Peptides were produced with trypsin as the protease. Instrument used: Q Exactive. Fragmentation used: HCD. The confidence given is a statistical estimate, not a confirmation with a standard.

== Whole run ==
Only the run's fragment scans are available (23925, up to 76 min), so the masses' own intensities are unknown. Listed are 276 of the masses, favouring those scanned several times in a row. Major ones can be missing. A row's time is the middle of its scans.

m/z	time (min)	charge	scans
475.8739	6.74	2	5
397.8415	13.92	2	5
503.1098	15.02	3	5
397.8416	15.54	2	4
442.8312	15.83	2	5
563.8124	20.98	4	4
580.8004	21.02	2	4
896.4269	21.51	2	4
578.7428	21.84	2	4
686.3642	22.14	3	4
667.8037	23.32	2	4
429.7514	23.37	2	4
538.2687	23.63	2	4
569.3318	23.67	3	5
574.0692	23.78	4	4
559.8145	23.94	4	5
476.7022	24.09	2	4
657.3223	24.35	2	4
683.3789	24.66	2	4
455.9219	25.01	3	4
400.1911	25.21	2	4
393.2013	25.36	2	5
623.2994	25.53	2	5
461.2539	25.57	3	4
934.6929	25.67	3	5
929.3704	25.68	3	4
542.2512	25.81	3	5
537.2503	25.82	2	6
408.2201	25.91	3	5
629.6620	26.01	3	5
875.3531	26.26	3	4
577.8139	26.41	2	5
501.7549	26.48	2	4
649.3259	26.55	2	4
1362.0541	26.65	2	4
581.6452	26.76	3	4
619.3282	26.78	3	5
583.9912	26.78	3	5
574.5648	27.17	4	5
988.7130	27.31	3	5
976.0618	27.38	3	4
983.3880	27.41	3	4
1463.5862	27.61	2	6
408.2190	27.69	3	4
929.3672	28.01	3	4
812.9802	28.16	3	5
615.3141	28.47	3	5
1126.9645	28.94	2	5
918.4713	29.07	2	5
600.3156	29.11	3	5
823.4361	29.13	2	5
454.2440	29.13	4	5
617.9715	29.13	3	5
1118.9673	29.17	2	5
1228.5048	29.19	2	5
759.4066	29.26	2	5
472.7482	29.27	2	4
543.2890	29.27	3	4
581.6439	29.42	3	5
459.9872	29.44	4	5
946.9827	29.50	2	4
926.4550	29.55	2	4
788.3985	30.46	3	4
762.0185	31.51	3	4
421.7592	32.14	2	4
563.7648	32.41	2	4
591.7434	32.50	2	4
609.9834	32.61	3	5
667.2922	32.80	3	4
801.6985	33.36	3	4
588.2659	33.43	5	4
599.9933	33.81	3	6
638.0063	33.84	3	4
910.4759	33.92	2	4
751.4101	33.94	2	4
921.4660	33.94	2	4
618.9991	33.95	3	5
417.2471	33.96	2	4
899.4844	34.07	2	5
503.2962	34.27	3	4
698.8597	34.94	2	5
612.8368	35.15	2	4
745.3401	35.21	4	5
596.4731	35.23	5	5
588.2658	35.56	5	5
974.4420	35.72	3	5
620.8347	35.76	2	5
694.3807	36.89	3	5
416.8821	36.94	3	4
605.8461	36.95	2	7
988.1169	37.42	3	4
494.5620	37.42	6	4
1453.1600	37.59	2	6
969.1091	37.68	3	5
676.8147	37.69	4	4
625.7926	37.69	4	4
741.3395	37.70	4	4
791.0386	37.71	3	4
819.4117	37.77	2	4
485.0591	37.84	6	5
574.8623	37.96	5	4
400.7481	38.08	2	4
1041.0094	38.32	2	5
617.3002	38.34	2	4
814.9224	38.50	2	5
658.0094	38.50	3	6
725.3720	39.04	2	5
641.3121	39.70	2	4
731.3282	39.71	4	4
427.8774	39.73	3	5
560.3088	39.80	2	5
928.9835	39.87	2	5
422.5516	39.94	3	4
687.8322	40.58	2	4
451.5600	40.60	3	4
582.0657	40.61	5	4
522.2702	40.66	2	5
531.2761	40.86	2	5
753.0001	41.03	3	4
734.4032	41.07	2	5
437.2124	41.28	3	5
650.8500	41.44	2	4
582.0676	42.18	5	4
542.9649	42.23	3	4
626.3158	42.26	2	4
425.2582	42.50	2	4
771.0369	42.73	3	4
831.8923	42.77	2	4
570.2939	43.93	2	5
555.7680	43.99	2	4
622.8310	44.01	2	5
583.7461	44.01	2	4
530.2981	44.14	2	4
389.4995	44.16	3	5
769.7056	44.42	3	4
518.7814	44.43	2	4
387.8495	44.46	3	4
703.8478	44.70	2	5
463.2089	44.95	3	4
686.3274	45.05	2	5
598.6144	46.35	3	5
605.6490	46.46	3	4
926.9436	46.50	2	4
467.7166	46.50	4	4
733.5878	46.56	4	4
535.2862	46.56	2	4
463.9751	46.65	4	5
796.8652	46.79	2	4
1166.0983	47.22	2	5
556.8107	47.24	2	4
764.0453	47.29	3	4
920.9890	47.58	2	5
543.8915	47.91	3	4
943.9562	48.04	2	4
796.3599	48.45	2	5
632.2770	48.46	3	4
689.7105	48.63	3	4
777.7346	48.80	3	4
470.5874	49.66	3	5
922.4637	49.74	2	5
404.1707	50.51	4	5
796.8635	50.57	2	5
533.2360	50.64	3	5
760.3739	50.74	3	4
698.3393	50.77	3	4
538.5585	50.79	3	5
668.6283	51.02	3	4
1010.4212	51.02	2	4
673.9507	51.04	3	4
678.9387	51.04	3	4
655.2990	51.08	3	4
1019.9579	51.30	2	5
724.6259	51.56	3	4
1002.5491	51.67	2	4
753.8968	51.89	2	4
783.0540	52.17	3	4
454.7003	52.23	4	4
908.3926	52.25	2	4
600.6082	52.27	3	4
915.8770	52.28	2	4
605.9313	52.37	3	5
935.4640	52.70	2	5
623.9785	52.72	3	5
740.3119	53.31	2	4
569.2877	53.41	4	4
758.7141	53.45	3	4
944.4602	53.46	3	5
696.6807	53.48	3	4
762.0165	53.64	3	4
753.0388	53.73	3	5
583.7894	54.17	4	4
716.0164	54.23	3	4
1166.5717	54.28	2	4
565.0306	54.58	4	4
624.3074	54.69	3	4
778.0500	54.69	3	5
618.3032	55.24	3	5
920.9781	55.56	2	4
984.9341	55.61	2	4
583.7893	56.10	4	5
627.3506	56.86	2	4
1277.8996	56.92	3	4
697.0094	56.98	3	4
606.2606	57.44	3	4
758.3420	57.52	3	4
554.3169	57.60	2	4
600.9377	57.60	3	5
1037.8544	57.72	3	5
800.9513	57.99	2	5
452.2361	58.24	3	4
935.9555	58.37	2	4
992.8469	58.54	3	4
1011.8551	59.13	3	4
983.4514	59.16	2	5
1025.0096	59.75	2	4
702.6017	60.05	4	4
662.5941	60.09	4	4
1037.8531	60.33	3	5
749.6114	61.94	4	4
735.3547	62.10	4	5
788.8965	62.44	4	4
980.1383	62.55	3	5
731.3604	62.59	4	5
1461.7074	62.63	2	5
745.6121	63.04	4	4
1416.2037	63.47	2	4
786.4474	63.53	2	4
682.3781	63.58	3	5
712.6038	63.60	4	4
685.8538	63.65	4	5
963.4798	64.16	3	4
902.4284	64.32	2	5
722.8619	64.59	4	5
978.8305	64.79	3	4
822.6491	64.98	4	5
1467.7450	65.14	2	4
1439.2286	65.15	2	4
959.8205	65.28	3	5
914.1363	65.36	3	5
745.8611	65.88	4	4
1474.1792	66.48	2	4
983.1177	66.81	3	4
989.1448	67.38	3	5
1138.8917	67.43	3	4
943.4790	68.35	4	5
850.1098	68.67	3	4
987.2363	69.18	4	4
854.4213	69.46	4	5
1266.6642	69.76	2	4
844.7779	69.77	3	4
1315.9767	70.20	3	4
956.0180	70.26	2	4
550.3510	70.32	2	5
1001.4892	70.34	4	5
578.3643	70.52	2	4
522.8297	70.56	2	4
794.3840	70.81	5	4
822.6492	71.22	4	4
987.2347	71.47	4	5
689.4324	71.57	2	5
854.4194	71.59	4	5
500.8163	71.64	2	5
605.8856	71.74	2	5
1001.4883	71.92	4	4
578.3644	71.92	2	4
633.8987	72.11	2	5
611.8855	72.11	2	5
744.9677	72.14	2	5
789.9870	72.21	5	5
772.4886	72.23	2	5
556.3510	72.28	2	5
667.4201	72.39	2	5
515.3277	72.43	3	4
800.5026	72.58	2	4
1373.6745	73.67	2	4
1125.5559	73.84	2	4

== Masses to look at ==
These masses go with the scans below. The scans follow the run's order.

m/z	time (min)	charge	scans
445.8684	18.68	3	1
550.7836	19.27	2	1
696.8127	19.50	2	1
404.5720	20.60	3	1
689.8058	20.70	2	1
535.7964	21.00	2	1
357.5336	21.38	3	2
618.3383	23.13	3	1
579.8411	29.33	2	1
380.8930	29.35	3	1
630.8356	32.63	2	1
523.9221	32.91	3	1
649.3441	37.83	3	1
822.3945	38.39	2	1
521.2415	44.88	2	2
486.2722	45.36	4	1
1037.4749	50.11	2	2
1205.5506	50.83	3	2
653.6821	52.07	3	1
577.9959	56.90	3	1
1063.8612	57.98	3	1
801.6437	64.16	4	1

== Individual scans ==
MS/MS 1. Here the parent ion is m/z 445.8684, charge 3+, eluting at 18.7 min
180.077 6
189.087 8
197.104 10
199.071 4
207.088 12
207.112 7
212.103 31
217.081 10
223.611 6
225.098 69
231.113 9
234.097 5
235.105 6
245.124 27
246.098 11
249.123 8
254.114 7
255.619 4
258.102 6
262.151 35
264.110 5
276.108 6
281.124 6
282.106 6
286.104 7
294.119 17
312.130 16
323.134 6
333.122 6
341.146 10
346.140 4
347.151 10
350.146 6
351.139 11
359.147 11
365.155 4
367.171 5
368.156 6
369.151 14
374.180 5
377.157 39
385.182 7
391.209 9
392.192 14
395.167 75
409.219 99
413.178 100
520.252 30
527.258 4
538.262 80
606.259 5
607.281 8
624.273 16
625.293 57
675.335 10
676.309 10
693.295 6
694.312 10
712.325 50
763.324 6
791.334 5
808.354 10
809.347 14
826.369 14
Rank 1: HSSTPNSSEFSR 99%
Interpreted peaks:
180.077 6 ?
189.087 8 internal ST
197.104 10 a2
199.071 4 internal SE-H2O
207.088 12 b2-H2O
207.112 7 internal FS-CO
212.103 31 internal PN
217.081 10 internal SE
223.611 6 ?
225.098 69 b2
231.113 9 ?
234.097 5 ?
235.105 6 internal FS
245.124 27 y2-NH3
246.098 11 ?
249.123 8 ?
254.114 7 ?
255.619 4 b5^2
258.102 6 ?
262.151 35 y2
264.110 5 ?
276.108 6 ?
281.124 6 ?
282.106 6 ?
286.104 7 ?
294.119 17 b3-H2O
312.130 16 b3
323.134 6 ?
333.122 6 ?
341.146 10 ?
346.140 4 ?
347.151 10 b7-H2O^2
350.146 6 ?
351.139 11 ?
359.147 11 ?
365.155 4 ?
367.171 5 ?
368.156 6 ?
369.151 14 ?
374.180 5 ?
377.157 39 ?
385.182 7 a4
391.209 9 y3-H2O
392.192 14 y3-NH3
395.167 75 b4-H2O
409.219 99 y3
413.178 100 b4
520.252 30 y4-H2O
527.258 4 ?
538.262 80 y4
606.259 5 b6-H2O
607.281 8 y5-H2O
624.273 16 b6
625.293 57 y5
675.335 10 ?
676.309 10 ?
693.295 6 b7-H2O
694.312 10 y6-H2O
712.325 50 y6
763.324 6 ?
791.334 5 ?
808.354 10 y7-H2O
809.347 14 y7-NH3
826.369 14 y7

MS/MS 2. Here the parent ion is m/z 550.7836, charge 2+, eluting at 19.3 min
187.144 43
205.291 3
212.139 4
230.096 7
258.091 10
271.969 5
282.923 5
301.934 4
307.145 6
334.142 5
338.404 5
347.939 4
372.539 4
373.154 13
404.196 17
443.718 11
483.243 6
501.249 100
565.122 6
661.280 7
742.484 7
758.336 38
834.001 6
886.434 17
Rank 1: TIKPC[Carbamidomethyl]PPC[Carbamidomethyl]K 99%
Interpreted peaks:
187.144 43 a2
205.291 3 ?
212.139 4 ?
230.096 7 internal PC[Carbamidomethyl]-CO
258.091 10 internal PC[Carbamidomethyl]
271.969 5 ?
282.923 5 ?
301.934 4 ?
307.145 6 y2
334.142 5 ?
338.404 5 ?
347.939 4 ?
372.539 4 ?
373.154 13 ?
404.196 17 y3
443.718 11 y7^2
483.243 6 y4-H2O
501.249 100 y4
565.122 6 ?
661.280 7 y5
742.484 7 ?
758.336 38 y6
834.001 6 ?
886.434 17 y7

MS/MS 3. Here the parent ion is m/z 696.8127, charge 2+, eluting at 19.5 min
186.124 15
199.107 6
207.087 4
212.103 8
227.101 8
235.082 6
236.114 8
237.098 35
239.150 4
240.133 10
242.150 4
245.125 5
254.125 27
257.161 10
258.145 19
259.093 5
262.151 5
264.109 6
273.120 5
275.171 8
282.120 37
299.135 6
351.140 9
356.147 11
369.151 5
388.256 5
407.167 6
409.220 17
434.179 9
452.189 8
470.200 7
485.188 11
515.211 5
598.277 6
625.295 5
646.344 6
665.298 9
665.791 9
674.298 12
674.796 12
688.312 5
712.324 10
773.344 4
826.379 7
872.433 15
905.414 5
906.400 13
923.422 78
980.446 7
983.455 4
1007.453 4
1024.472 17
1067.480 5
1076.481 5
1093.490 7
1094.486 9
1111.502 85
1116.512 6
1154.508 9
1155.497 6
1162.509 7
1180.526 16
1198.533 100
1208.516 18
Against scan 1, this peptide measures about 57.03 Da heavier. Shared peaks include that scan's y2, y3, y5 and y6. Shifted by that mass: that scan's b2 to 282.120, b3 to 369.151, b4 to 470.200.
Rank 1: [Carbamidomethyl]-HSSTPNSSEFSR 55%; alternatively H[Carbamidomethyl]SSTPNSSEFSR 35%
Interpreted peaks for the leading candidate:
186.124 15 ?
199.107 6 internal TP
207.087 4 ?
212.103 8 internal PN
227.101 8 ?
235.082 6 ?
236.114 8 ?
237.098 35 ?
239.150 4 ?
240.133 10 ?
242.150 4 ?
245.125 5 y2-NH3
254.125 27 a2
257.161 10 ?
258.145 19 ?
259.093 5 ?
262.151 5 y2
264.109 6 b2-H2O
273.120 5 ?
275.171 8 ?
282.120 37 b2
299.135 6 internal PNS
351.140 9 b3-H2O
356.147 11 ?
369.151 5 b3
388.256 5 ?
407.167 6 ?
409.220 17 y3
434.179 9 ?
452.189 8 b4-H2O
470.200 7 b4
485.188 11 ?
515.211 5 internal PNSSE
598.277 6 ?
625.295 5 y5
646.344 6 ?
665.298 9 ?
665.791 9 ?
674.298 12 ?
674.796 12 ?
688.312 5 ?
712.324 10 y6
773.344 4 ?
826.379 7 ?
872.433 15 ?
905.414 5 y8-H2O
906.400 13 y8-NH3
923.422 78 y8
980.446 7 ?
983.455 4 ?
1007.453 4 ?
1024.472 17 y9
1067.480 5 ?
1076.481 5 ?
1093.490 7 y10-H2O
1094.486 9 y10-H2O+i
1111.502 85 y10
1116.512 6 ?
1154.508 9 ?
1155.497 6 ?
1162.509 7 ?
1180.526 16 y11-H2O
1198.533 100 y11
1208.516 18 ?

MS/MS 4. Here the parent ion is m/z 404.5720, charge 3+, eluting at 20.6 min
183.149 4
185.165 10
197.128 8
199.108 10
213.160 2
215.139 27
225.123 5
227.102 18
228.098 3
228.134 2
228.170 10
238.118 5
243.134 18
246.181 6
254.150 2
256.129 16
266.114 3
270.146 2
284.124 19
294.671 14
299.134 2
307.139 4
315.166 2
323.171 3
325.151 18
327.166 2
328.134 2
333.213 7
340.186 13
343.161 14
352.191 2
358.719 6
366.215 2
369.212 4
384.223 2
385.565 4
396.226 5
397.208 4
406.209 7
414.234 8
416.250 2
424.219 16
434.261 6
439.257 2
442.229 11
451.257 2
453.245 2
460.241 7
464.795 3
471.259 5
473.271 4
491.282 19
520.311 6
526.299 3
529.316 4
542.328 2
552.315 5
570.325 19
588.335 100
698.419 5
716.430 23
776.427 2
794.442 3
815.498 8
Rank 1: [Carbamidomethyl]-PELVKPGTSVK 80%
Interpreted peaks:
183.149 4 ?
185.165 10 internal LV-CO
197.128 8 ?
199.108 10 ?
213.160 2 internal LV
215.139 27 internal EL-CO
225.123 5 internal EL-H2O
227.102 18 ?
228.098 3 ?
228.134 2 ?
228.170 10 y2-H2O
238.118 5 ?
243.134 18 internal EL
246.181 6 y2
254.150 2 ?
256.129 16 a2
266.114 3 b2-H2O
270.146 2 ?
284.124 19 b2
294.671 14 y6^2
299.134 2 ?
307.139 4 ?
315.166 2 ?
323.171 3 ?
325.151 18 ?
327.166 2 ?
328.134 2 ?
333.213 7 y3
340.186 13 ?
343.161 14 internal PGTS
352.191 2 ?
358.719 6 y7^2
366.215 2 ?
369.212 4 a3
384.223 2 internal KPGT
385.565 4 ?
396.226 5 ?
397.208 4 b3
406.209 7 ?
414.234 8 ?
416.250 2 y4-H2O
424.219 16 ?
434.261 6 y4
439.257 2 ?
442.229 11 internal PGTSV
451.257 2 ?
453.245 2 ?
460.241 7 ?
464.795 3 y9^2
471.259 5 ?
473.271 4 y5-H2O
491.282 19 y5
520.311 6 y10-H2O^2
526.299 3 ?
529.316 4 y10^2
542.328 2 ?
552.315 5 ?
570.325 19 y6-H2O
588.335 100 y6
698.419 5 y7-H2O
716.430 23 y7
776.427 2 ?
794.442 3 ?
815.498 8 y8

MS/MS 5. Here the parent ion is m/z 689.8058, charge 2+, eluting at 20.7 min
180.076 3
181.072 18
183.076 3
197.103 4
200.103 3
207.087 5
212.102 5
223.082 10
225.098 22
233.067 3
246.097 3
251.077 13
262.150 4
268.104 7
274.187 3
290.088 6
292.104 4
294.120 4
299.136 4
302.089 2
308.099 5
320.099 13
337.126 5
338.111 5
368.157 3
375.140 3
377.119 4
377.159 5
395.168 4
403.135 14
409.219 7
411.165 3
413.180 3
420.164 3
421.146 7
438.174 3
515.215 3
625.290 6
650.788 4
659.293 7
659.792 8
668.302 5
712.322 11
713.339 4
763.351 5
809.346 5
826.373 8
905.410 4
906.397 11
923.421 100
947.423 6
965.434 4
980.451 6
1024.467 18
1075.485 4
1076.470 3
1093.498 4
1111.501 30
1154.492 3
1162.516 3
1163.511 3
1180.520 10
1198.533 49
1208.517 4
Relative to scan 1, the neutral mass is about 43.01 Da heavier. The peaks in common include that scan's y2, y3, y5, y6 and y7. Moved by the same mass: that scan's b2 to 268.104.
Rank 1: [Carbamyl]-HSSTPNSSEFSR 85%
Interpreted peaks:
180.076 3 ?
181.072 18 b1
183.076 3 ?
197.103 4 ?
200.103 3 ?
207.087 5 ?
212.102 5 internal PN
223.082 10 ?
225.098 22 ?
233.067 3 ?
246.097 3 ?
251.077 13 ?
262.150 4 y2
268.104 7 b2
274.187 3 ?
290.088 6 ?
292.104 4 ?
294.120 4 ?
299.136 4 internal PNS
302.089 2 ?
308.099 5 ?
320.099 13 ?
337.126 5 b3-H2O
338.111 5 ?
368.157 3 ?
375.140 3 ?
377.119 4 ?
377.159 5 ?
395.168 4 ?
403.135 14 ?
409.219 7 y3
411.165 3 ?
413.180 3 ?
420.164 3 ?
421.146 7 ?
438.174 3 b4-H2O
515.215 3 ?
625.290 6 y5
650.788 4 ?
659.293 7 ?
659.792 8 ?
668.302 5 ?
712.322 11 y6
713.339 4 ?
763.351 5 ?
809.346 5 y7-NH3
826.373 8 y7
905.410 4 y8-H2O
906.397 11 y8-NH3
923.421 100 y8
947.423 6 ?
965.434 4 ?
980.451 6 ?
1024.467 18 y9
1075.485 4 ?
1076.470 3 ?
1093.498 4 y10-H2O
1111.501 30 y10
1154.492 3 ?
1162.516 3 ?
1163.511 3 ?
1180.520 10 y11-H2O
1198.533 49 y11
1208.517 4 ?

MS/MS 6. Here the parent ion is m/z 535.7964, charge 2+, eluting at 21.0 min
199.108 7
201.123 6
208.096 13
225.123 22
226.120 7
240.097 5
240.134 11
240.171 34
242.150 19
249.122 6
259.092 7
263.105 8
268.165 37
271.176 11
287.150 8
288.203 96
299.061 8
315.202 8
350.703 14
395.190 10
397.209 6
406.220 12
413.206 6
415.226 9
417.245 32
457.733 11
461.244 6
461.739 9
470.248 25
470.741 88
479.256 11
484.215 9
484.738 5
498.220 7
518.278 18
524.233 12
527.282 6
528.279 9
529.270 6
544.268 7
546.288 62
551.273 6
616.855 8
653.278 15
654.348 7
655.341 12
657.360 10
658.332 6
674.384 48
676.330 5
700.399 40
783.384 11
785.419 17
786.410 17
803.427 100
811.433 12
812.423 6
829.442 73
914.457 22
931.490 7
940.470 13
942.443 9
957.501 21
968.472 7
Rank 1: unknown

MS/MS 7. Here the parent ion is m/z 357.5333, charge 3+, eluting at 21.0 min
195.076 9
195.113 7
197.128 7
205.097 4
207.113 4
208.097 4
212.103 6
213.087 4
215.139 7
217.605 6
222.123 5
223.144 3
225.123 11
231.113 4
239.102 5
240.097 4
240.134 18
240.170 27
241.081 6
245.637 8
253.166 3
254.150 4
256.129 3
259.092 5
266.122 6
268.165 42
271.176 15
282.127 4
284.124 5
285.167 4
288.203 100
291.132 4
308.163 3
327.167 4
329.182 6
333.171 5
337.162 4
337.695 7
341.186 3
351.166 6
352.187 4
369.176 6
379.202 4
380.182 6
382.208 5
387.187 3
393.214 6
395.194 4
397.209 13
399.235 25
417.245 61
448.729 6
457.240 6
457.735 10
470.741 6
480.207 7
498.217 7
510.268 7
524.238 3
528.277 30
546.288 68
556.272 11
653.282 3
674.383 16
Rank 1: [Delta:H(2)C(2)]-LQEKEELR 90%
Interpreted peaks:
195.076 9 ?
195.113 7 ?
197.128 7 ?
205.097 4 ?
207.113 4 ?
208.097 4 ?
212.103 6 ?
213.087 4 ?
215.139 7 ?
217.605 6 ?
222.123 5 ?
223.144 3 ?
225.123 11 ?
231.113 4 ?
239.102 5 ?
240.097 4 ?
240.134 18 ?
240.170 27 a2
241.081 6 internal EE-H2O
245.637 8 ?
253.166 3 ?
254.150 4 b4-H2O^2
256.129 3 ?
259.092 5 internal EE
266.122 6 ?
268.165 42 b2
271.176 15 y2-NH3
282.127 4 ?
284.124 5 ?
285.167 4 ?
288.203 100 y2
291.132 4 ?
308.163 3 ?
327.167 4 ?
329.182 6 y5-NH3^2
333.171 5 ?
337.162 4 ?
337.695 7 y5^2
341.186 3 ?
351.166 6 ?
352.187 4 ?
369.176 6 internal EKE-H2O
379.202 4 b3-H2O
380.182 6 b3-NH3
382.208 5 ?
387.187 3 internal EKE
393.214 6 y6-H2O^2
395.194 4 ?
397.209 13 b3
399.235 25 y3-H2O
417.245 61 y3
448.729 6 ?
457.240 6 y7-H2O^2
457.735 10 y7-NH3^2
470.741 6 ?
480.207 7 ?
498.217 7 ?
510.268 7 ?
524.238 3 ?
528.277 30 y4-H2O
546.288 68 y4
556.272 11 ?
653.282 3 ?
674.383 16 y5

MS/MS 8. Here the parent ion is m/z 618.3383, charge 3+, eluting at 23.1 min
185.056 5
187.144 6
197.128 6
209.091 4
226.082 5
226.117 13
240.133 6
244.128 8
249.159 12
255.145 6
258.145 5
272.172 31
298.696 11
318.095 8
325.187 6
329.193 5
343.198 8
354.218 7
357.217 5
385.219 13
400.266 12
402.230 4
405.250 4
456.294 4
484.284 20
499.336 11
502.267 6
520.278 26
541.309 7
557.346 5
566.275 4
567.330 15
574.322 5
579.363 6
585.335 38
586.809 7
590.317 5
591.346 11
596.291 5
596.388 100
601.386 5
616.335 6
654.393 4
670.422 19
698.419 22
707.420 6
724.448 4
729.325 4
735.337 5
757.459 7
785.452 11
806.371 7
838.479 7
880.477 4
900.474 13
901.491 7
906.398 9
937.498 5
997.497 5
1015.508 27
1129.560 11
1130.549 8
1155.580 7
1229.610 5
Rank 1: RVEVTISN[Deamidated]DNQPVKPR 99%
Interpreted peaks:
185.056 5 ?
187.144 6 ?
197.128 6 internal PV
209.091 4 ?
226.082 5 ?
226.117 13 internal QP
240.133 6 ?
244.128 8 ?
249.159 12 ?
255.145 6 y2-NH3
258.145 5 ?
272.172 31 y2
298.696 11 y5^2
318.095 8 internal SN[Deamidated]D
325.187 6 internal QPV
329.193 5 ?
343.198 8 ?
354.218 7 y6-NH3^2
357.217 5 ?
385.219 13 b3
400.266 12 y3
402.230 4 ?
405.250 4 ?
456.294 4 a4
484.284 20 b4
499.336 11 y4
502.267 6 ?
520.278 26 ?
541.309 7 ?
557.346 5 ?
566.275 4 ?
567.330 15 b5-H2O
574.322 5 ?
579.363 6 y5-NH3
585.335 38 b5
586.809 7 ?
590.317 5 ?
591.346 11 ?
596.291 5 ?
596.388 100 y5
601.386 5 ?
616.335 6 ?
654.393 4 ?
670.422 19 a6
698.419 22 b6
707.420 6 y6-NH3
724.448 4 y6
729.325 4 ?
735.337 5 ?
757.459 7 a7
785.452 11 b7
806.371 7 ?
838.479 7 y7
880.477 4 ?
900.474 13 b8
901.491 7 ?
906.398 9 ?
937.498 5 ?
997.497 5 b9-H2O
1015.508 27 b9
1129.560 11 b10
1130.549 8 ?
1155.580 7 y10
1229.610 5 ?

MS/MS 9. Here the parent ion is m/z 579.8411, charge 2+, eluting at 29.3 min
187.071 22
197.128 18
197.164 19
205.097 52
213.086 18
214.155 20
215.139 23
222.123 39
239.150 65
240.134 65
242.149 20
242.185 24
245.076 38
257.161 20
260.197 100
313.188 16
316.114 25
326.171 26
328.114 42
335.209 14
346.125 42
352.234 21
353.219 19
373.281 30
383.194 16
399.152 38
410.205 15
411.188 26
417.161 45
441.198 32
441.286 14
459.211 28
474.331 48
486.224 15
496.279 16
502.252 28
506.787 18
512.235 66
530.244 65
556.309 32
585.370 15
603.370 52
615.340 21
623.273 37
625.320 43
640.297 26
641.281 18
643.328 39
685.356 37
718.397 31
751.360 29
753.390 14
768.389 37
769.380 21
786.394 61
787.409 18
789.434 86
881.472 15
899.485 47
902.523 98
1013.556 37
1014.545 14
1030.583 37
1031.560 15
Rank 1: KQLADETLLK 99%
Interpreted peaks:
187.071 22 internal AD
197.128 18 internal TL-H2O
197.164 19 ?
205.097 52 ?
213.086 18 ?
214.155 20 internal QL-CO
215.139 23 internal TL
222.123 39 ?
239.150 65 b2-H2O
240.134 65 b2-NH3
242.149 20 internal QL
242.185 24 y2-H2O
245.076 38 internal DE
257.161 20 b2
260.197 100 y2
313.188 16 internal QLA
316.114 25 internal ADE
326.171 26 ?
328.114 42 internal DET-H2O
335.209 14 ?
346.125 42 internal DET
352.234 21 b3-H2O
353.219 19 b3-NH3
373.281 30 y3
383.194 16 ?
399.152 38 ?
410.205 15 ?
411.188 26 ?
417.161 45 internal ADET
441.198 32 ?
441.286 14 b4
459.211 28 internal DETL
474.331 48 y4
486.224 15 ?
496.279 16 ?
502.252 28 ?
506.787 18 b9^2
512.235 66 ?
530.244 65 ?
556.309 32 b5
585.370 15 y5-H2O
603.370 52 y5
615.340 21 ?
623.273 37 ?
625.320 43 ?
640.297 26 ?
641.281 18 ?
643.328 39 ?
685.356 37 b6
718.397 31 y6
751.360 29 ?
753.390 14 ?
768.389 37 b7-H2O
769.380 21 b7-NH3
786.394 61 b7
787.409 18 ?
789.434 86 y7
881.472 15 b8-H2O
899.485 47 b8
902.523 98 y8
1013.556 37 y9-NH3
1014.545 14 ?
1030.583 37 y9
1031.560 15 ?

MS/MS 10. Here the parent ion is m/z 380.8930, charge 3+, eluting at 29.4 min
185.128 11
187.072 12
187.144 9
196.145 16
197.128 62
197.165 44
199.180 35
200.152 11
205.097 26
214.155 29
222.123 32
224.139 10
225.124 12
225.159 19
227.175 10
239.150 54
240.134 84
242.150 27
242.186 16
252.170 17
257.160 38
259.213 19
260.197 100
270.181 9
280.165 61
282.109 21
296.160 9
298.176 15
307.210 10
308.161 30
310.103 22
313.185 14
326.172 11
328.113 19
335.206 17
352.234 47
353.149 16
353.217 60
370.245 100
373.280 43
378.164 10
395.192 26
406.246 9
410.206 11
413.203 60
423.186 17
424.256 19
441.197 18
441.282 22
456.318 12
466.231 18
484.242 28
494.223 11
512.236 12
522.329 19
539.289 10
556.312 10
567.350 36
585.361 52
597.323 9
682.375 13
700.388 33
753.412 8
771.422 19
Relative to scan 9, this peptide measures about 18.01 Da lighter. Shared peaks include that scan's b2, b4, b5, y2 and y3. Moved by the same mass: scan 9's y4 to 456.318, y5 to 585.361, y6 to 700.388, y7 to 771.422.
Rank 1: KQLADET[Dehydrated]LLK 75%; alternatively KQLADE[Dehydrated]TLLK 15%
Interpreted peaks for the leading candidate:
185.128 11 internal LA
187.072 12 internal AD
187.144 9 y3^2
196.145 16 ?
197.128 62 internal T[Dehydrated]L
197.165 44 ?
199.180 35 internal LL-CO
200.152 11 ?
205.097 26 ?
214.155 29 internal QL-CO
222.123 32 ?
224.139 10 ?
225.124 12 ?
225.159 19 ?
227.175 10 internal LL
239.150 54 b2-H2O
240.134 84 b2-NH3
242.150 27 internal QL
242.186 16 y2-H2O
252.170 17 ?
257.160 38 b2
259.213 19 ?
260.197 100 y2
270.181 9 ?
280.165 61 ?
282.109 21 ?
296.160 9 ?
298.176 15 ?
307.210 10 ?
308.161 30 internal ET[Dehydrated]L-H2O
310.103 22 internal DET[Dehydrated]-H2O
313.185 14 internal QLA
326.172 11 internal ET[Dehydrated]L
328.113 19 internal DET[Dehydrated]
335.206 17 ?
352.234 47 b3-H2O
353.149 16 ?
353.217 60 b3-NH3
370.245 100 b3
373.280 43 y3
378.164 10 ?
395.192 26 ?
406.246 9 ?
410.206 11 ?
413.203 60 ?
423.186 17 ?
424.256 19 b4-NH3
441.197 18 internal DET[Dehydrated]L
441.282 22 b4
456.318 12 y4
466.231 18 ?
484.242 28 ?
494.223 11 ?
512.236 12 ?
522.329 19 ?
539.289 10 ?
556.312 10 b5
567.350 36 y5-H2O
585.361 52 y5
597.323 9 ?
682.375 13 y6-H2O
700.388 33 y6
753.412 8 y7-H2O
771.422 19 y7

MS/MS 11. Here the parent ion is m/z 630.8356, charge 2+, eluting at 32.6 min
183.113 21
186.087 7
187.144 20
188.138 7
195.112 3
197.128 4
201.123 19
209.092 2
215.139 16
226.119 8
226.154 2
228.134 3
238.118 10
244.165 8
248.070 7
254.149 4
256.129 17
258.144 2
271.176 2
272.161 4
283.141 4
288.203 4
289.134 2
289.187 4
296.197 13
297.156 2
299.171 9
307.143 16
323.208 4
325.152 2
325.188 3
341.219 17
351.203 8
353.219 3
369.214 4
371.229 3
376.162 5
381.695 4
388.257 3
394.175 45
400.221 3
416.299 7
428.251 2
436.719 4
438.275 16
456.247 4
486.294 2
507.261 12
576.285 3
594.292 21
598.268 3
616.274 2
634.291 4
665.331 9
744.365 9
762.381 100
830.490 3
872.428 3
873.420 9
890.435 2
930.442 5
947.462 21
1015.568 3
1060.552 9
Rank 1: VTIGQPASISC[Carbamidomethyl]K 99%
Interpreted peaks:
183.113 21 b2-H2O
186.087 7 internal GQ
187.144 20 internal TI-CO
188.138 7 ?
195.112 3 ?
197.128 4 internal TI-H2O
201.123 19 b2
209.092 2 ?
215.139 16 internal TI
226.119 8 internal QP
226.154 2 ?
228.134 3 ?
238.118 10 internal PAS-H2O
244.165 8 ?
248.070 7 internal SC[Carbamidomethyl]
254.149 4 internal TIG-H2O
256.129 17 internal PAS
258.144 2 ?
271.176 2 ?
272.161 4 internal TIG
283.141 4 internal GQP
288.203 4 ?
289.134 2 y2-H2O
289.187 4 ?
296.197 13 b3-H2O
297.156 2 internal QPA
299.171 9 internal IGQ
307.143 16 y2
323.208 4 ?
325.152 2 ?
325.188 3 ?
341.219 17 ?
351.203 8 ?
353.219 3 b4-H2O
369.214 4 internal PASI
371.229 3 b4
376.162 5 y3-H2O
381.695 4 y7^2
388.257 3 ?
394.175 45 y3
400.221 3 internal TIGQ
416.299 7 ?
428.251 2 ?
436.719 4 y8-H2O^2
438.275 16 ?
456.247 4 internal PASIS
486.294 2 ?
507.261 12 y4
576.285 3 y5-H2O
594.292 21 y5
598.268 3 ?
616.274 2 internal PASISC[Carbamidomethyl]
634.291 4 ?
665.331 9 y6
744.365 9 y7-H2O
762.381 100 y7
830.490 3 ?
872.428 3 y8-H2O
873.420 9 y8-NH3
890.435 2 y8
930.442 5 y9-NH3
947.462 21 y9
1015.568 3 ?
1060.552 9 y10

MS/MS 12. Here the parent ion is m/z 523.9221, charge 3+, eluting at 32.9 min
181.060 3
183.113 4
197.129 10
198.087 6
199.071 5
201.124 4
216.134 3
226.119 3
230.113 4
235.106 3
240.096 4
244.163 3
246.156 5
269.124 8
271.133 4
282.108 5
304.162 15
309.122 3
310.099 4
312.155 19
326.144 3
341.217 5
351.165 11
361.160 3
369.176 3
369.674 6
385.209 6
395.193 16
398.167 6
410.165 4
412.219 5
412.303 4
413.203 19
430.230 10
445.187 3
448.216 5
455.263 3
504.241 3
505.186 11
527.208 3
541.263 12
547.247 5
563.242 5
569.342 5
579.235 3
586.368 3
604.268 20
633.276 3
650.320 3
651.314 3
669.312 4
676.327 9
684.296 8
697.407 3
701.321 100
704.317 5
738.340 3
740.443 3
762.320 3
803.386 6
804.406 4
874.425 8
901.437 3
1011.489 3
Rank 1: [Delta:H(2)C(2)]-LGDTQQSIPGNEER 90%
Interpreted peaks:
181.060 3 ?
183.113 4 internal SI-H2O
197.129 10 b2
198.087 6 ?
199.071 5 ?
201.124 4 internal SI
216.134 3 ?
226.119 3 ?
230.113 4 internal TQ
235.106 3 ?
240.096 4 ?
244.163 3 ?
246.156 5 ?
269.124 8 internal PGN
271.133 4 ?
282.108 5 ?
304.162 15 y2
309.122 3 ?
310.099 4 ?
312.155 19 b3
326.144 3 ?
341.217 5 ?
351.165 11 y6^2
361.160 3 ?
369.176 3 ?
369.674 6 ?
385.209 6 a4
395.193 16 b4-H2O
398.167 6 internal PGNE
410.165 4 ?
412.219 5 ?
412.303 4 ?
413.203 19 b4
430.230 10 ?
445.187 3 ?
448.216 5 ?
455.263 3 ?
504.241 3 ?
505.186 11 ?
527.208 3 internal PGNEE
541.263 12 b5
547.247 5 y4
563.242 5 ?
569.342 5 ?
579.235 3 ?
586.368 3 ?
604.268 20 y5
633.276 3 ?
650.320 3 ?
651.314 3 b6-H2O
669.312 4 ?
676.327 9 ?
684.296 8 y6-NH3
697.407 3 ?
701.321 100 y6
704.317 5 ?
738.340 3 b7-H2O
740.443 3 ?
762.320 3 ?
803.386 6 ?
804.406 4 ?
874.425 8 ?
901.437 3 y8
1011.489 3 y9-H2O

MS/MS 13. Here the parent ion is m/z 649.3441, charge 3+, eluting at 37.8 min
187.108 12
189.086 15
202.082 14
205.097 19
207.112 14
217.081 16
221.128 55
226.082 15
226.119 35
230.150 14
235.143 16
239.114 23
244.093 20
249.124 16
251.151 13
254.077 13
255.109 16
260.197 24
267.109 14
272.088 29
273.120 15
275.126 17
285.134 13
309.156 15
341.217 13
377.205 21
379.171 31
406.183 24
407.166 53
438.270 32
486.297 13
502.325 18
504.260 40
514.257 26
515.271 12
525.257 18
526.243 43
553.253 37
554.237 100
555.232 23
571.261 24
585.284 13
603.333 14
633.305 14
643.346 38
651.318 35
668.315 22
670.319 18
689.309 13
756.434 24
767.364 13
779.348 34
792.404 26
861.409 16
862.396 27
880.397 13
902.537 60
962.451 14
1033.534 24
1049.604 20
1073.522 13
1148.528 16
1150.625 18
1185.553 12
Rank 1: QGTHFPQTFGGGTKLEIK 90%
Interpreted peaks:
187.108 12 ?
189.086 15 ?
202.082 14 ?
205.097 19 ?
207.112 14 ?
217.081 16 ?
221.128 55 ?
226.082 15 ?
226.119 35 ?
230.150 14 ?
235.143 16 ?
239.114 23 ?
244.093 20 ?
249.124 16 ?
251.151 13 ?
254.077 13 ?
255.109 16 ?
260.197 24 y2
267.109 14 ?
272.088 29 ?
273.120 15 internal GGGT
275.126 17 ?
285.134 13 ?
309.156 15 ?
341.217 13 ?
377.205 21 ?
379.171 31 ?
406.183 24 b4-H2O
407.166 53 b4-NH3
438.270 32 ?
486.297 13 ?
502.325 18 y4
504.260 40 ?
514.257 26 ?
515.271 12 ?
525.257 18 ?
526.243 43 ?
553.253 37 b5-H2O
554.237 100 b5-NH3
555.232 23 ?
571.261 24 b5
585.284 13 ?
603.333 14 ?
633.305 14 ?
643.346 38 precursor-H2O^3
651.318 35 ?
668.315 22 b6
670.319 18 ?
689.309 13 ?
756.434 24 ?
767.364 13 ?
779.348 34 b7-NH3
792.404 26 ?
861.409 16 ?
862.396 27 ?
880.397 13 b8-NH3
902.537 60 y9
962.451 14 ?
1033.534 24 ?
1049.604 20 y10
1073.522 13 ?
1148.528 16 ?
1150.625 18 ?
1185.553 12 ?

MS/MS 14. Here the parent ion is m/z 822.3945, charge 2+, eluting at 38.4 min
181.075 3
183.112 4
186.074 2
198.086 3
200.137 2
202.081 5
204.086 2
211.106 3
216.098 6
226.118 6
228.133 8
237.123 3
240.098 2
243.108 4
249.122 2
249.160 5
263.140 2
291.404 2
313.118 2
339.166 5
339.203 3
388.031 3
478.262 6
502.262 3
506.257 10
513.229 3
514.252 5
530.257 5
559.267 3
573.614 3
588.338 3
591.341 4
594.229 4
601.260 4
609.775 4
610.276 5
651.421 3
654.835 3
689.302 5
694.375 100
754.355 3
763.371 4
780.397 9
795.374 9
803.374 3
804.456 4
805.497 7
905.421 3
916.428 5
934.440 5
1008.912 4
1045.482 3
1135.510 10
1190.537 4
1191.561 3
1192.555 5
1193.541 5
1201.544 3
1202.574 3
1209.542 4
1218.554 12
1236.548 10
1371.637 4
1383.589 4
Rank 1: unidentified

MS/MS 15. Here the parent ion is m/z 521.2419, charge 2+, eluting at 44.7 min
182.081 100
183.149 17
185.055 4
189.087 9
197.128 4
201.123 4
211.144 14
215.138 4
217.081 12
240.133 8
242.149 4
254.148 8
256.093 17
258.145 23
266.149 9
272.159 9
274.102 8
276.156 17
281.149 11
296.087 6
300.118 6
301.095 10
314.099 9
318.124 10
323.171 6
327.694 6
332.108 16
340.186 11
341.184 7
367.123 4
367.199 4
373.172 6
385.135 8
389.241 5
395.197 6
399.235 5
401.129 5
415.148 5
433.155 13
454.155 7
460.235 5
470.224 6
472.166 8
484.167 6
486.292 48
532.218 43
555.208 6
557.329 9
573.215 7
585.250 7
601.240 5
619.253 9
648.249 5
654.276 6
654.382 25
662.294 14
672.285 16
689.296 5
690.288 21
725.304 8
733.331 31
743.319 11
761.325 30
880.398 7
Rank 1: SLASEDSAVY 99%
Interpreted peaks:
182.081 100 y1
183.149 17 ?
185.055 4 ?
189.087 9 ?
197.128 4 ?
201.123 4 b2
211.144 14 ?
215.138 4 ?
217.081 12 ?
240.133 8 internal SAV-H2O
242.149 4 ?
254.148 8 b3-H2O
256.093 17 internal DSA-H2O
258.145 23 internal SAV
266.149 9 ?
272.159 9 b3
274.102 8 internal DSA
276.156 17 ?
281.149 11 y2
296.087 6 ?
300.118 6 ?
301.095 10 ?
314.099 9 internal SED-H2O
318.124 10 ?
323.171 6 ?
327.694 6 ?
332.108 16 internal SED
340.186 11 ?
341.184 7 b4-H2O
367.123 4 ?
367.199 4 ?
373.172 6 internal DSAV
385.135 8 ?
389.241 5 ?
395.197 6 ?
399.235 5 ?
401.129 5 ?
415.148 5 ?
433.155 13 ?
454.155 7 ?
460.235 5 ?
470.224 6 b5-H2O
472.166 8 ?
484.167 6 ?
486.292 48 ?
532.218 43 ?
555.208 6 ?
557.329 9 ?
573.215 7 ?
585.250 7 b6-H2O
601.240 5 ?
619.253 9 ?
648.249 5 ?
654.276 6 ?
654.382 25 ?
662.294 14 a7
672.285 16 b7-H2O
689.296 5 ?
690.288 21 b7
725.304 8 ?
733.331 31 a8
743.319 11 b8-H2O
761.325 30 b8
880.398 7 ?

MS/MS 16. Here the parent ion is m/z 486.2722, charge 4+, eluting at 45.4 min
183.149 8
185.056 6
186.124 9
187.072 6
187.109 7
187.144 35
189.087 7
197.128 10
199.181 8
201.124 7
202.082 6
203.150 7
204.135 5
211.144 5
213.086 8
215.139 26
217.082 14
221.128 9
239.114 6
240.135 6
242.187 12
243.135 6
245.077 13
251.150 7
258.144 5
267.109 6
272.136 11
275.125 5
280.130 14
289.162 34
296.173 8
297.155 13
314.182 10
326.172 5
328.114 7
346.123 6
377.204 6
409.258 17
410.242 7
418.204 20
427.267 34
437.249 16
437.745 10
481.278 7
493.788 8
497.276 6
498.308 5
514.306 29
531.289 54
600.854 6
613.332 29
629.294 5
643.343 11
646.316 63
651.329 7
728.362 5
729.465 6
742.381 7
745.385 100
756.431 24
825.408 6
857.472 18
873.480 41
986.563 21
Rank 1: K[Carbamidomethyl]QLADETLLKVDLENR 45%; alternatively [Carbamidomethyl]-KQLADETLLKVDLENR 45%
Interpreted peaks for the leading candidate:
183.149 8 ?
185.056 6 ?
186.124 9 ?
187.072 6 internal AD
187.109 7 ?
187.144 35 internal TL-CO
189.087 7 ?
197.128 10 internal TL-H2O
199.181 8 ?
201.124 7 ?
202.082 6 ?
203.150 7 ?
204.135 5 ?
211.144 5 ?
213.086 8 ?
215.139 26 internal TL
217.082 14 internal DE-CO
221.128 9 ?
239.114 6 ?
240.135 6 ?
242.187 12 internal LK
243.135 6 internal LE
245.077 13 internal DE
251.150 7 ?
258.144 5 ?
267.109 6 ?
272.136 11 y2-NH3
275.125 5 ?
280.130 14 ?
289.162 34 y2
296.173 8 b2-H2O
297.155 13 b2-NH3
314.182 10 b2
326.172 5 ?
328.114 7 internal DET-H2O
346.123 6 internal DET
377.204 6 ?
409.258 17 b3-H2O
410.242 7 b3-NH3
418.204 20 y3
427.267 34 b3
437.249 16 ?
437.745 10 ?
481.278 7 b4-NH3
493.788 8 y8^2
497.276 6 ?
498.308 5 b4
514.306 29 ?
531.289 54 y4
600.854 6 y10^2
613.332 29 b5
629.294 5 y5-NH3
643.343 11 ?
646.316 63 y5
651.329 7 ?
728.362 5 y6-NH3
729.465 6 ?
742.381 7 b6
745.385 100 y6
756.431 24 ?
825.408 6 b7-H2O
857.472 18 ?
873.480 41 y7
986.563 21 y8

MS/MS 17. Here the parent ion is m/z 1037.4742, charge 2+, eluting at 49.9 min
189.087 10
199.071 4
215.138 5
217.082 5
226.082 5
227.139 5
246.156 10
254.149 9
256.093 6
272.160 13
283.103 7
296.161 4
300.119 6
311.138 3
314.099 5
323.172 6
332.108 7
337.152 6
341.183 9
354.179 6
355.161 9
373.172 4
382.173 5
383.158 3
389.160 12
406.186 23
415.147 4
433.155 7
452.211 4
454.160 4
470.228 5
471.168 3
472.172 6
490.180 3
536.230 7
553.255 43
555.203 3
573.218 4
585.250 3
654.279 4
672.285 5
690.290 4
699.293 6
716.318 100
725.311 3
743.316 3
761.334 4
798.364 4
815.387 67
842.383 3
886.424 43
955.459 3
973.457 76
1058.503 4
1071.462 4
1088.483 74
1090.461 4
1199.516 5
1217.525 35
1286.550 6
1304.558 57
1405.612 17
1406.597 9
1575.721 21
Rank 1: MHLSSLTSEDSAVYFC[Carbamidomethyl]AR 99%
Interpreted peaks:
189.087 10 internal TS
199.071 4 internal SE-H2O
215.138 5 internal LT
217.082 5 internal SE
226.082 5 ?
227.139 5 ?
246.156 10 y2
254.149 9 ?
256.093 6 ?
272.160 13 ?
283.103 7 ?
296.161 4 ?
300.119 6 ?
311.138 3 internal YF
314.099 5 internal SED-H2O
323.172 6 ?
332.108 7 internal SED
337.152 6 ?
341.183 9 ?
354.179 6 ?
355.161 9 ?
373.172 4 internal DSAV
382.173 5 ?
383.158 3 ?
389.160 12 y3-NH3
406.186 23 y3
415.147 4 ?
433.155 7 internal TSED
452.211 4 ?
454.160 4 ?
470.228 5 ?
471.168 3 internal YFC[Carbamidomethyl]
472.172 6 ?
490.180 3 ?
536.230 7 y4-NH3
553.255 43 y4
555.203 3 ?
573.218 4 ?
585.250 3 ?
654.279 4 ?
672.285 5 ?
690.290 4 ?
699.293 6 y5-NH3
716.318 100 y5
725.311 3 ?
743.316 3 ?
761.334 4 ?
798.364 4 y6-NH3
815.387 67 y6
842.383 3 ?
886.424 43 y7
955.459 3 ?
973.457 76 y8
1058.503 4 ?
1071.462 4 y9-NH3
1088.483 74 y9
1090.461 4 ?
1199.516 5 y10-H2O
1217.525 35 y10
1286.550 6 y11-H2O
1304.558 57 y11
1405.612 17 y12
1406.597 9 ?
1575.721 21 ?

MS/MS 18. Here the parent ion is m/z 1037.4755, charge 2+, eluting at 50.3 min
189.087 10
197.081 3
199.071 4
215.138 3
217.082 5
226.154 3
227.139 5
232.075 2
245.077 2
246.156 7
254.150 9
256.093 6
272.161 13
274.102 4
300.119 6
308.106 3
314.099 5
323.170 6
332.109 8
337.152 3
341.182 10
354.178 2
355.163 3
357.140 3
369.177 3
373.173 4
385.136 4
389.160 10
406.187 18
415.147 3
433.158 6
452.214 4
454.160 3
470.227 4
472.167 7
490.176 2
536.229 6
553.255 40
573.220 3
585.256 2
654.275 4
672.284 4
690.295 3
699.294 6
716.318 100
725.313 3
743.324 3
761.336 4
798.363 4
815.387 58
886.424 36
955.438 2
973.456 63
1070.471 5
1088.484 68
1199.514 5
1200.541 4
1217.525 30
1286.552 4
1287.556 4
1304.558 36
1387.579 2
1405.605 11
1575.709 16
Same precursor as scan 17 and at about the same time. The peaks in common include scan 17's y5, y6, y7, y8, y9, y10, y11 and y12.
Rank 1: MHLSSLTSEDSAVYFC[Carbamidomethyl]AR 98%
Interpreted peaks:
189.087 10 internal TS
197.081 3 ?
199.071 4 internal SE-H2O
215.138 3 internal LT
217.082 5 internal SE
226.154 3 ?
227.139 5 ?
232.075 2 internal C[Carbamidomethyl]A
245.077 2 internal ED
246.156 7 y2
254.150 9 ?
256.093 6 internal DSA-H2O
272.161 13 ?
274.102 4 internal DSA
300.119 6 ?
308.106 3 internal FC[Carbamidomethyl]
314.099 5 internal SED-H2O
323.170 6 ?
332.109 8 internal SED
337.152 3 ?
341.182 10 ?
354.178 2 ?
355.163 3 ?
357.140 3 ?
369.177 3 ?
373.173 4 internal DSAV
385.136 4 ?
389.160 10 y3-NH3
406.187 18 y3
415.147 3 ?
433.158 6 internal TSED
452.214 4 ?
454.160 3 ?
470.227 4 ?
472.167 7 ?
490.176 2 ?
536.229 6 y4-NH3
553.255 40 y4
573.220 3 ?
585.256 2 ?
654.275 4 ?
672.284 4 ?
690.295 3 ?
699.294 6 y5-NH3
716.318 100 y5
725.313 3 ?
743.324 3 ?
761.336 4 ?
798.363 4 y6-NH3
815.387 58 y6
886.424 36 y7
955.438 2 y8-H2O
973.456 63 y8
1070.471 5 y9-H2O
1088.484 68 y9
1199.514 5 y10-H2O
1200.541 4 ?
1217.525 30 y10
1286.552 4 y11-H2O
1287.556 4 y11-H2O+i
1304.558 36 y11
1387.579 2 ?
1405.605 11 y12
1575.709 16 ?

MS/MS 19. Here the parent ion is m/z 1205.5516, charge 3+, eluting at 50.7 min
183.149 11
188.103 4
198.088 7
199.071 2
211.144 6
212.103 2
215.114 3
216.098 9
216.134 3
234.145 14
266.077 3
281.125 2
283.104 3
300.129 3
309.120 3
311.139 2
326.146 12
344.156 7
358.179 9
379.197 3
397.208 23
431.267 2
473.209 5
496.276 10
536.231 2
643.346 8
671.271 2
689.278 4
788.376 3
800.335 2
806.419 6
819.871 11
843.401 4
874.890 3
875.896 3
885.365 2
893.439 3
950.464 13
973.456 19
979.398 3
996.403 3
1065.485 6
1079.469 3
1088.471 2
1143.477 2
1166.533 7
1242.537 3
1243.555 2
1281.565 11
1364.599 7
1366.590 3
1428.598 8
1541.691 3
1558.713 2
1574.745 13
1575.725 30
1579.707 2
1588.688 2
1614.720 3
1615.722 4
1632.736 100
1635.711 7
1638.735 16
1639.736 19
Rank 1: unknown

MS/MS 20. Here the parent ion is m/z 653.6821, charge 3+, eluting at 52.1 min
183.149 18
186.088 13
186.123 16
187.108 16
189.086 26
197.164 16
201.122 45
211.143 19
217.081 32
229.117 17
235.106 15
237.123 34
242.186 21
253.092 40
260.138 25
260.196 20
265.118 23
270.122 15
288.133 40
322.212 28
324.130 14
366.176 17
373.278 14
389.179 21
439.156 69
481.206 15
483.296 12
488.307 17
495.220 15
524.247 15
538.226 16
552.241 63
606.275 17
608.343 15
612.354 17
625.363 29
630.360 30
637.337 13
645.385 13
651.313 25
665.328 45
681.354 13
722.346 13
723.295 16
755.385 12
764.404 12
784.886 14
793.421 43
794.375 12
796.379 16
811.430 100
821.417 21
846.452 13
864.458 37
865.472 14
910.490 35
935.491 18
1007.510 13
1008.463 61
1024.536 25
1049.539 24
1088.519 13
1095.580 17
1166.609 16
Rank 1: KLTWTYAANVGEHDLLK 99%
Interpreted peaks:
183.149 18 ?
186.088 13 ?
186.123 16 ?
187.108 16 ?
189.086 26 ?
197.164 16 ?
201.122 45 ?
211.143 19 ?
217.081 32 ?
229.117 17 ?
235.106 15 ?
237.123 34 ?
242.186 21 b2
253.092 40 ?
260.138 25 ?
260.196 20 y2
265.118 23 ?
270.122 15 ?
288.133 40 ?
322.212 28 ?
324.130 14 internal GEH
366.176 17 internal HDL
373.278 14 y3
389.179 21 internal TWT
439.156 69 internal GEHD
481.206 15 ?
483.296 12 ?
488.307 17 y4
495.220 15 internal EHDL
524.247 15 ?
538.226 16 ?
552.241 63 internal TWTY
606.275 17 ?
608.343 15 y5-NH3
612.354 17 b5-H2O
625.363 29 y5
630.360 30 b5
637.337 13 ?
645.385 13 ?
651.313 25 ?
665.328 45 ?
681.354 13 ?
722.346 13 ?
723.295 16 ?
755.385 12 ?
764.404 12 ?
784.886 14 b14-H2O^2
793.421 43 b6
794.375 12 ?
796.379 16 ?
811.430 100 y7
821.417 21 ?
846.452 13 b7-H2O
864.458 37 b7
865.472 14 ?
910.490 35 y8
935.491 18 b8
1007.510 13 y9-NH3
1008.463 61 ?
1024.536 25 y9
1049.539 24 b9
1088.519 13 ?
1095.580 17 y10
1166.609 16 y11

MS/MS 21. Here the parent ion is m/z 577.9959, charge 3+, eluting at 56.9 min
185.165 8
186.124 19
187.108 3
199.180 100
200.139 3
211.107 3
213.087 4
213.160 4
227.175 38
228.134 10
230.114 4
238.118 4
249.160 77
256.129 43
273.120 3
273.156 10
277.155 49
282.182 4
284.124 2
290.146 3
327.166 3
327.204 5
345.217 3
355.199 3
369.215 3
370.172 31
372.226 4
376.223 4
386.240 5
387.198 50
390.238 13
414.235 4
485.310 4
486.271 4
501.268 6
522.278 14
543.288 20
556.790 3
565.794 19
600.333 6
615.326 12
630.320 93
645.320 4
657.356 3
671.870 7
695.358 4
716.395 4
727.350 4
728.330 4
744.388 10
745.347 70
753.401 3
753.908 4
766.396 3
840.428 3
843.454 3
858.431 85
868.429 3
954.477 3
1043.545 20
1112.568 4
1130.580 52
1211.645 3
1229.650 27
Rank 1: LIYLVSK[Carbamidomethyl]LDSGVPDR 90%
Interpreted peaks:
185.165 8 internal LV-CO
186.124 19 ?
187.108 3 internal VS
199.180 100 a2
200.139 3 ?
211.107 3 ?
213.087 4 internal PD
213.160 4 internal LV
227.175 38 b2
228.134 10 ?
230.114 4 ?
238.118 4 ?
249.160 77 internal IY-CO
256.129 43 ?
273.120 3 y2-NH3
273.156 10 internal SK[Carbamidomethyl]
277.155 49 internal IY
282.182 4 ?
284.124 2 ?
290.146 3 y2
327.166 3 ?
327.204 5 ?
345.217 3 ?
355.199 3 ?
369.215 3 ?
370.172 31 y3-NH3
372.226 4 b3-H2O
376.223 4 internal YLV
386.240 5 internal SK[Carbamidomethyl]L
387.198 50 y3
390.238 13 b3
414.235 4 internal K[Carbamidomethyl]LD
485.310 4 b4-H2O
486.271 4 y4
501.268 6 internal SK[Carbamidomethyl]LD
522.278 14 y9^2
543.288 20 y5
556.790 3 y10-H2O^2
565.794 19 y10^2
600.333 6 ?
615.326 12 y11^2
630.320 93 y6
645.320 4 ?
657.356 3 ?
671.870 7 y12^2
695.358 4 ?
716.395 4 ?
727.350 4 ?
728.330 4 ?
744.388 10 ?
745.347 70 y7
753.401 3 y13^2
753.908 4 y13^2+i
766.396 3 ?
840.428 3 y8-H2O
843.454 3 ?
858.431 85 y8
868.429 3 ?
954.477 3 ?
1043.545 20 y9
1112.568 4 y10-H2O
1130.580 52 y10
1211.645 3 y11-H2O
1229.650 27 y11

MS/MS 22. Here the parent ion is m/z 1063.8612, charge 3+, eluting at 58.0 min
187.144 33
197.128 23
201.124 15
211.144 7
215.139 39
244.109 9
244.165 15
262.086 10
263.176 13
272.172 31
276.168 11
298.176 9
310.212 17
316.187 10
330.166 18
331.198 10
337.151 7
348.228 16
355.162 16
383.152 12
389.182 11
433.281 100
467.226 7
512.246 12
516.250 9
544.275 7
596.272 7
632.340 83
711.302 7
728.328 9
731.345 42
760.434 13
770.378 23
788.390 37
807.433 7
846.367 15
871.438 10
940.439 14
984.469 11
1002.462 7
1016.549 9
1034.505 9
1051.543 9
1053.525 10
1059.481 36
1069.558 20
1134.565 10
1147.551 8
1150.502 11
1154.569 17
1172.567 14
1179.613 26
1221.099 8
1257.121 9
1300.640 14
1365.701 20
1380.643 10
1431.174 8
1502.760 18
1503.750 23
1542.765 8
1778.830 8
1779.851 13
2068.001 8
Rank 1: ITITC[Carbamidomethyl]SASSSISSN[Deamidated]YLHWYQQKPGFSPK via the M+1 peak 90%
Interpreted peaks:
187.144 33 a2
197.128 23 b2-H2O
201.124 15 ?
211.144 7 ?
215.139 39 b2
244.109 9 ?
244.165 15 y2
262.086 10 ?
263.176 13 ?
272.172 31 ?
276.168 11 ?
298.176 9 internal TIT-H2O
310.212 17 b3-H2O
316.187 10 internal TIT
330.166 18 ?
331.198 10 y3
337.151 7 ?
348.228 16 ?
355.162 16 ?
383.152 12 ?
389.182 11 internal PGFS
433.281 100 ?
467.226 7 ?
512.246 12 ?
516.250 9 ?
544.275 7 ?
596.272 7 ?
632.340 83 y6
711.302 7 ?
728.328 9 ?
731.345 42 ?
760.434 13 y7
770.378 23 ?
788.390 37 ?
807.433 7 ?
846.367 15 ?
871.438 10 ?
940.439 14 ?
984.469 11 ?
1002.462 7 ?
1016.549 9 y9
1034.505 9 y17^2
1051.543 9 ?
1053.525 10 ?
1059.481 36 ?
1069.558 20 ?
1134.565 10 y19^2
1147.551 8 ?
1150.502 11 ?
1154.569 17 ?
1172.567 14 ?
1179.613 26 y10
1221.099 8 ?
1257.121 9 y22^2
1300.640 14 y23^2
1365.701 20 y11
1380.643 10 y24^2
1431.174 8 y25^2
1502.760 18 y12
1503.750 23 y12+i
1542.765 8 ?
1778.830 8 ?
1779.851 13 ?
2068.001 8 y17

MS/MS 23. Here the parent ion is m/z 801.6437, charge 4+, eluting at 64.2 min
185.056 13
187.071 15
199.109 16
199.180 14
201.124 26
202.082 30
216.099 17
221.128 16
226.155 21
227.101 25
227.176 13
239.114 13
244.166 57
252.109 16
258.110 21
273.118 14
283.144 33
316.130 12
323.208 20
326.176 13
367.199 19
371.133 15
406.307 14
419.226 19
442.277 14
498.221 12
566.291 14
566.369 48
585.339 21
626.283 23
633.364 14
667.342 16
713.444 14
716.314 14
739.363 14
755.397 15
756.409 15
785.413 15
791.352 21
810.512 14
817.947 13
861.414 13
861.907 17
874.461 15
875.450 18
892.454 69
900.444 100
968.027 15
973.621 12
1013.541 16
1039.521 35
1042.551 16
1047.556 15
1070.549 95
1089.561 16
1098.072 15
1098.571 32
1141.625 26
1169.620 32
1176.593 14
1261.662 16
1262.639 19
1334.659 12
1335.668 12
Rank 1: ISRVEAEDLGVYYC[Carbamidomethyl]FQ[Deamidated]GSHVPLTFGAGTK via the M+1 peak 25%; alternatively ISRVEAEDLGVYYC[Carbamidomethyl]FQGSHVPLTFGAGTK via the M+2 peak 15%
Interpreted peaks for the leading candidate:
185.056 13 ?
187.071 15 ?
199.109 16 ?
199.180 14 ?
201.124 26 b2
202.082 30 ?
216.099 17 ?
221.128 16 ?
226.155 21 ?
227.101 25 ?
227.176 13 ?
239.114 13 ?
244.166 57 ?
252.109 16 ?
258.110 21 ?
273.118 14 ?
283.144 33 ?
316.130 12 ?
323.208 20 ?
326.176 13 ?
367.199 19 ?
371.133 15 ?
406.307 14 ?
419.226 19 ?
442.277 14 ?
498.221 12 ?
566.291 14 ?
566.369 48 ?
585.339 21 b5
626.283 23 ?
633.364 14 ?
667.342 16 ?
713.444 14 ?
716.314 14 ?
739.363 14 b13-H2O^2
755.397 15 ?
756.409 15 ?
785.413 15 b7
791.352 21 ?
810.512 14 ?
817.947 13 ?
861.414 13 ?
861.907 17 ?
874.461 15 y9-NH3
875.450 18 ?
892.454 69 ?
900.444 100 b8
968.027 15 ?
973.621 12 ?
1013.541 16 b9
1039.521 35 ?
1042.551 16 a10
1047.556 15 ?
1070.549 95 b10
1089.561 16 ?
1098.072 15 ?
1098.571 32 ?
1141.625 26 a11
1169.620 32 b11
1176.593 14 ?
1261.662 16 ?
1262.639 19 ?
1334.659 12 ?
1335.668 12 ?

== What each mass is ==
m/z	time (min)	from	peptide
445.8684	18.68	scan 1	HSSTPNSSEFSR
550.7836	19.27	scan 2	TIKPC[Carbamidomethyl]PPC[Carbamidomethyl]K
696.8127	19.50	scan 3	[Carbamidomethyl]-HSSTPNSSEFSR (site uncertain)
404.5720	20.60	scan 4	[Carbamidomethyl]-PELVKPGTSVK (uncertain)
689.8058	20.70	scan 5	[Carbamyl]-HSSTPNSSEFSR
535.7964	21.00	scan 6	no label
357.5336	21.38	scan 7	[Delta:H(2)C(2)]-LQEKEELR
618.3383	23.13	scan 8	RVEVTISN[Deamidated]DNQPVKPR
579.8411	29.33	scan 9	KQLADETLLK
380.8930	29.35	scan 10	KQLADET[Dehydrated]LLK (site uncertain)
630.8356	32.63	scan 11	VTIGQPASISC[Carbamidomethyl]K
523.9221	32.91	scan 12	[Delta:H(2)C(2)]-LGDTQQSIPGNEER
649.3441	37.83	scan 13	QGTHFPQTFGGGTKLEIK
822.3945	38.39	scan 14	no label
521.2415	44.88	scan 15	SLASEDSAVY
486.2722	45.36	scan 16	K[Carbamidomethyl]QLADETLLKVDLENR (site uncertain)
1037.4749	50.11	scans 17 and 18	MHLSSLTSEDSAVYFC[Carbamidomethyl]AR
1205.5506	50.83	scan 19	no label
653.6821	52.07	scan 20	KLTWTYAANVGEHDLLK
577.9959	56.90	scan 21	LIYLVSK[Carbamidomethyl]LDSGVPDR
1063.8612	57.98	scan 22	ITITC[Carbamidomethyl]SASSSISSN[Deamidated]YLHWYQQKPGFSPK via the M+1 peak
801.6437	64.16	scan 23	ISRVEAEDLGVYYC[Carbamidomethyl]FQ[Deamidated]GSHVPLTFGAGTK via the M+1 peak (only a guess)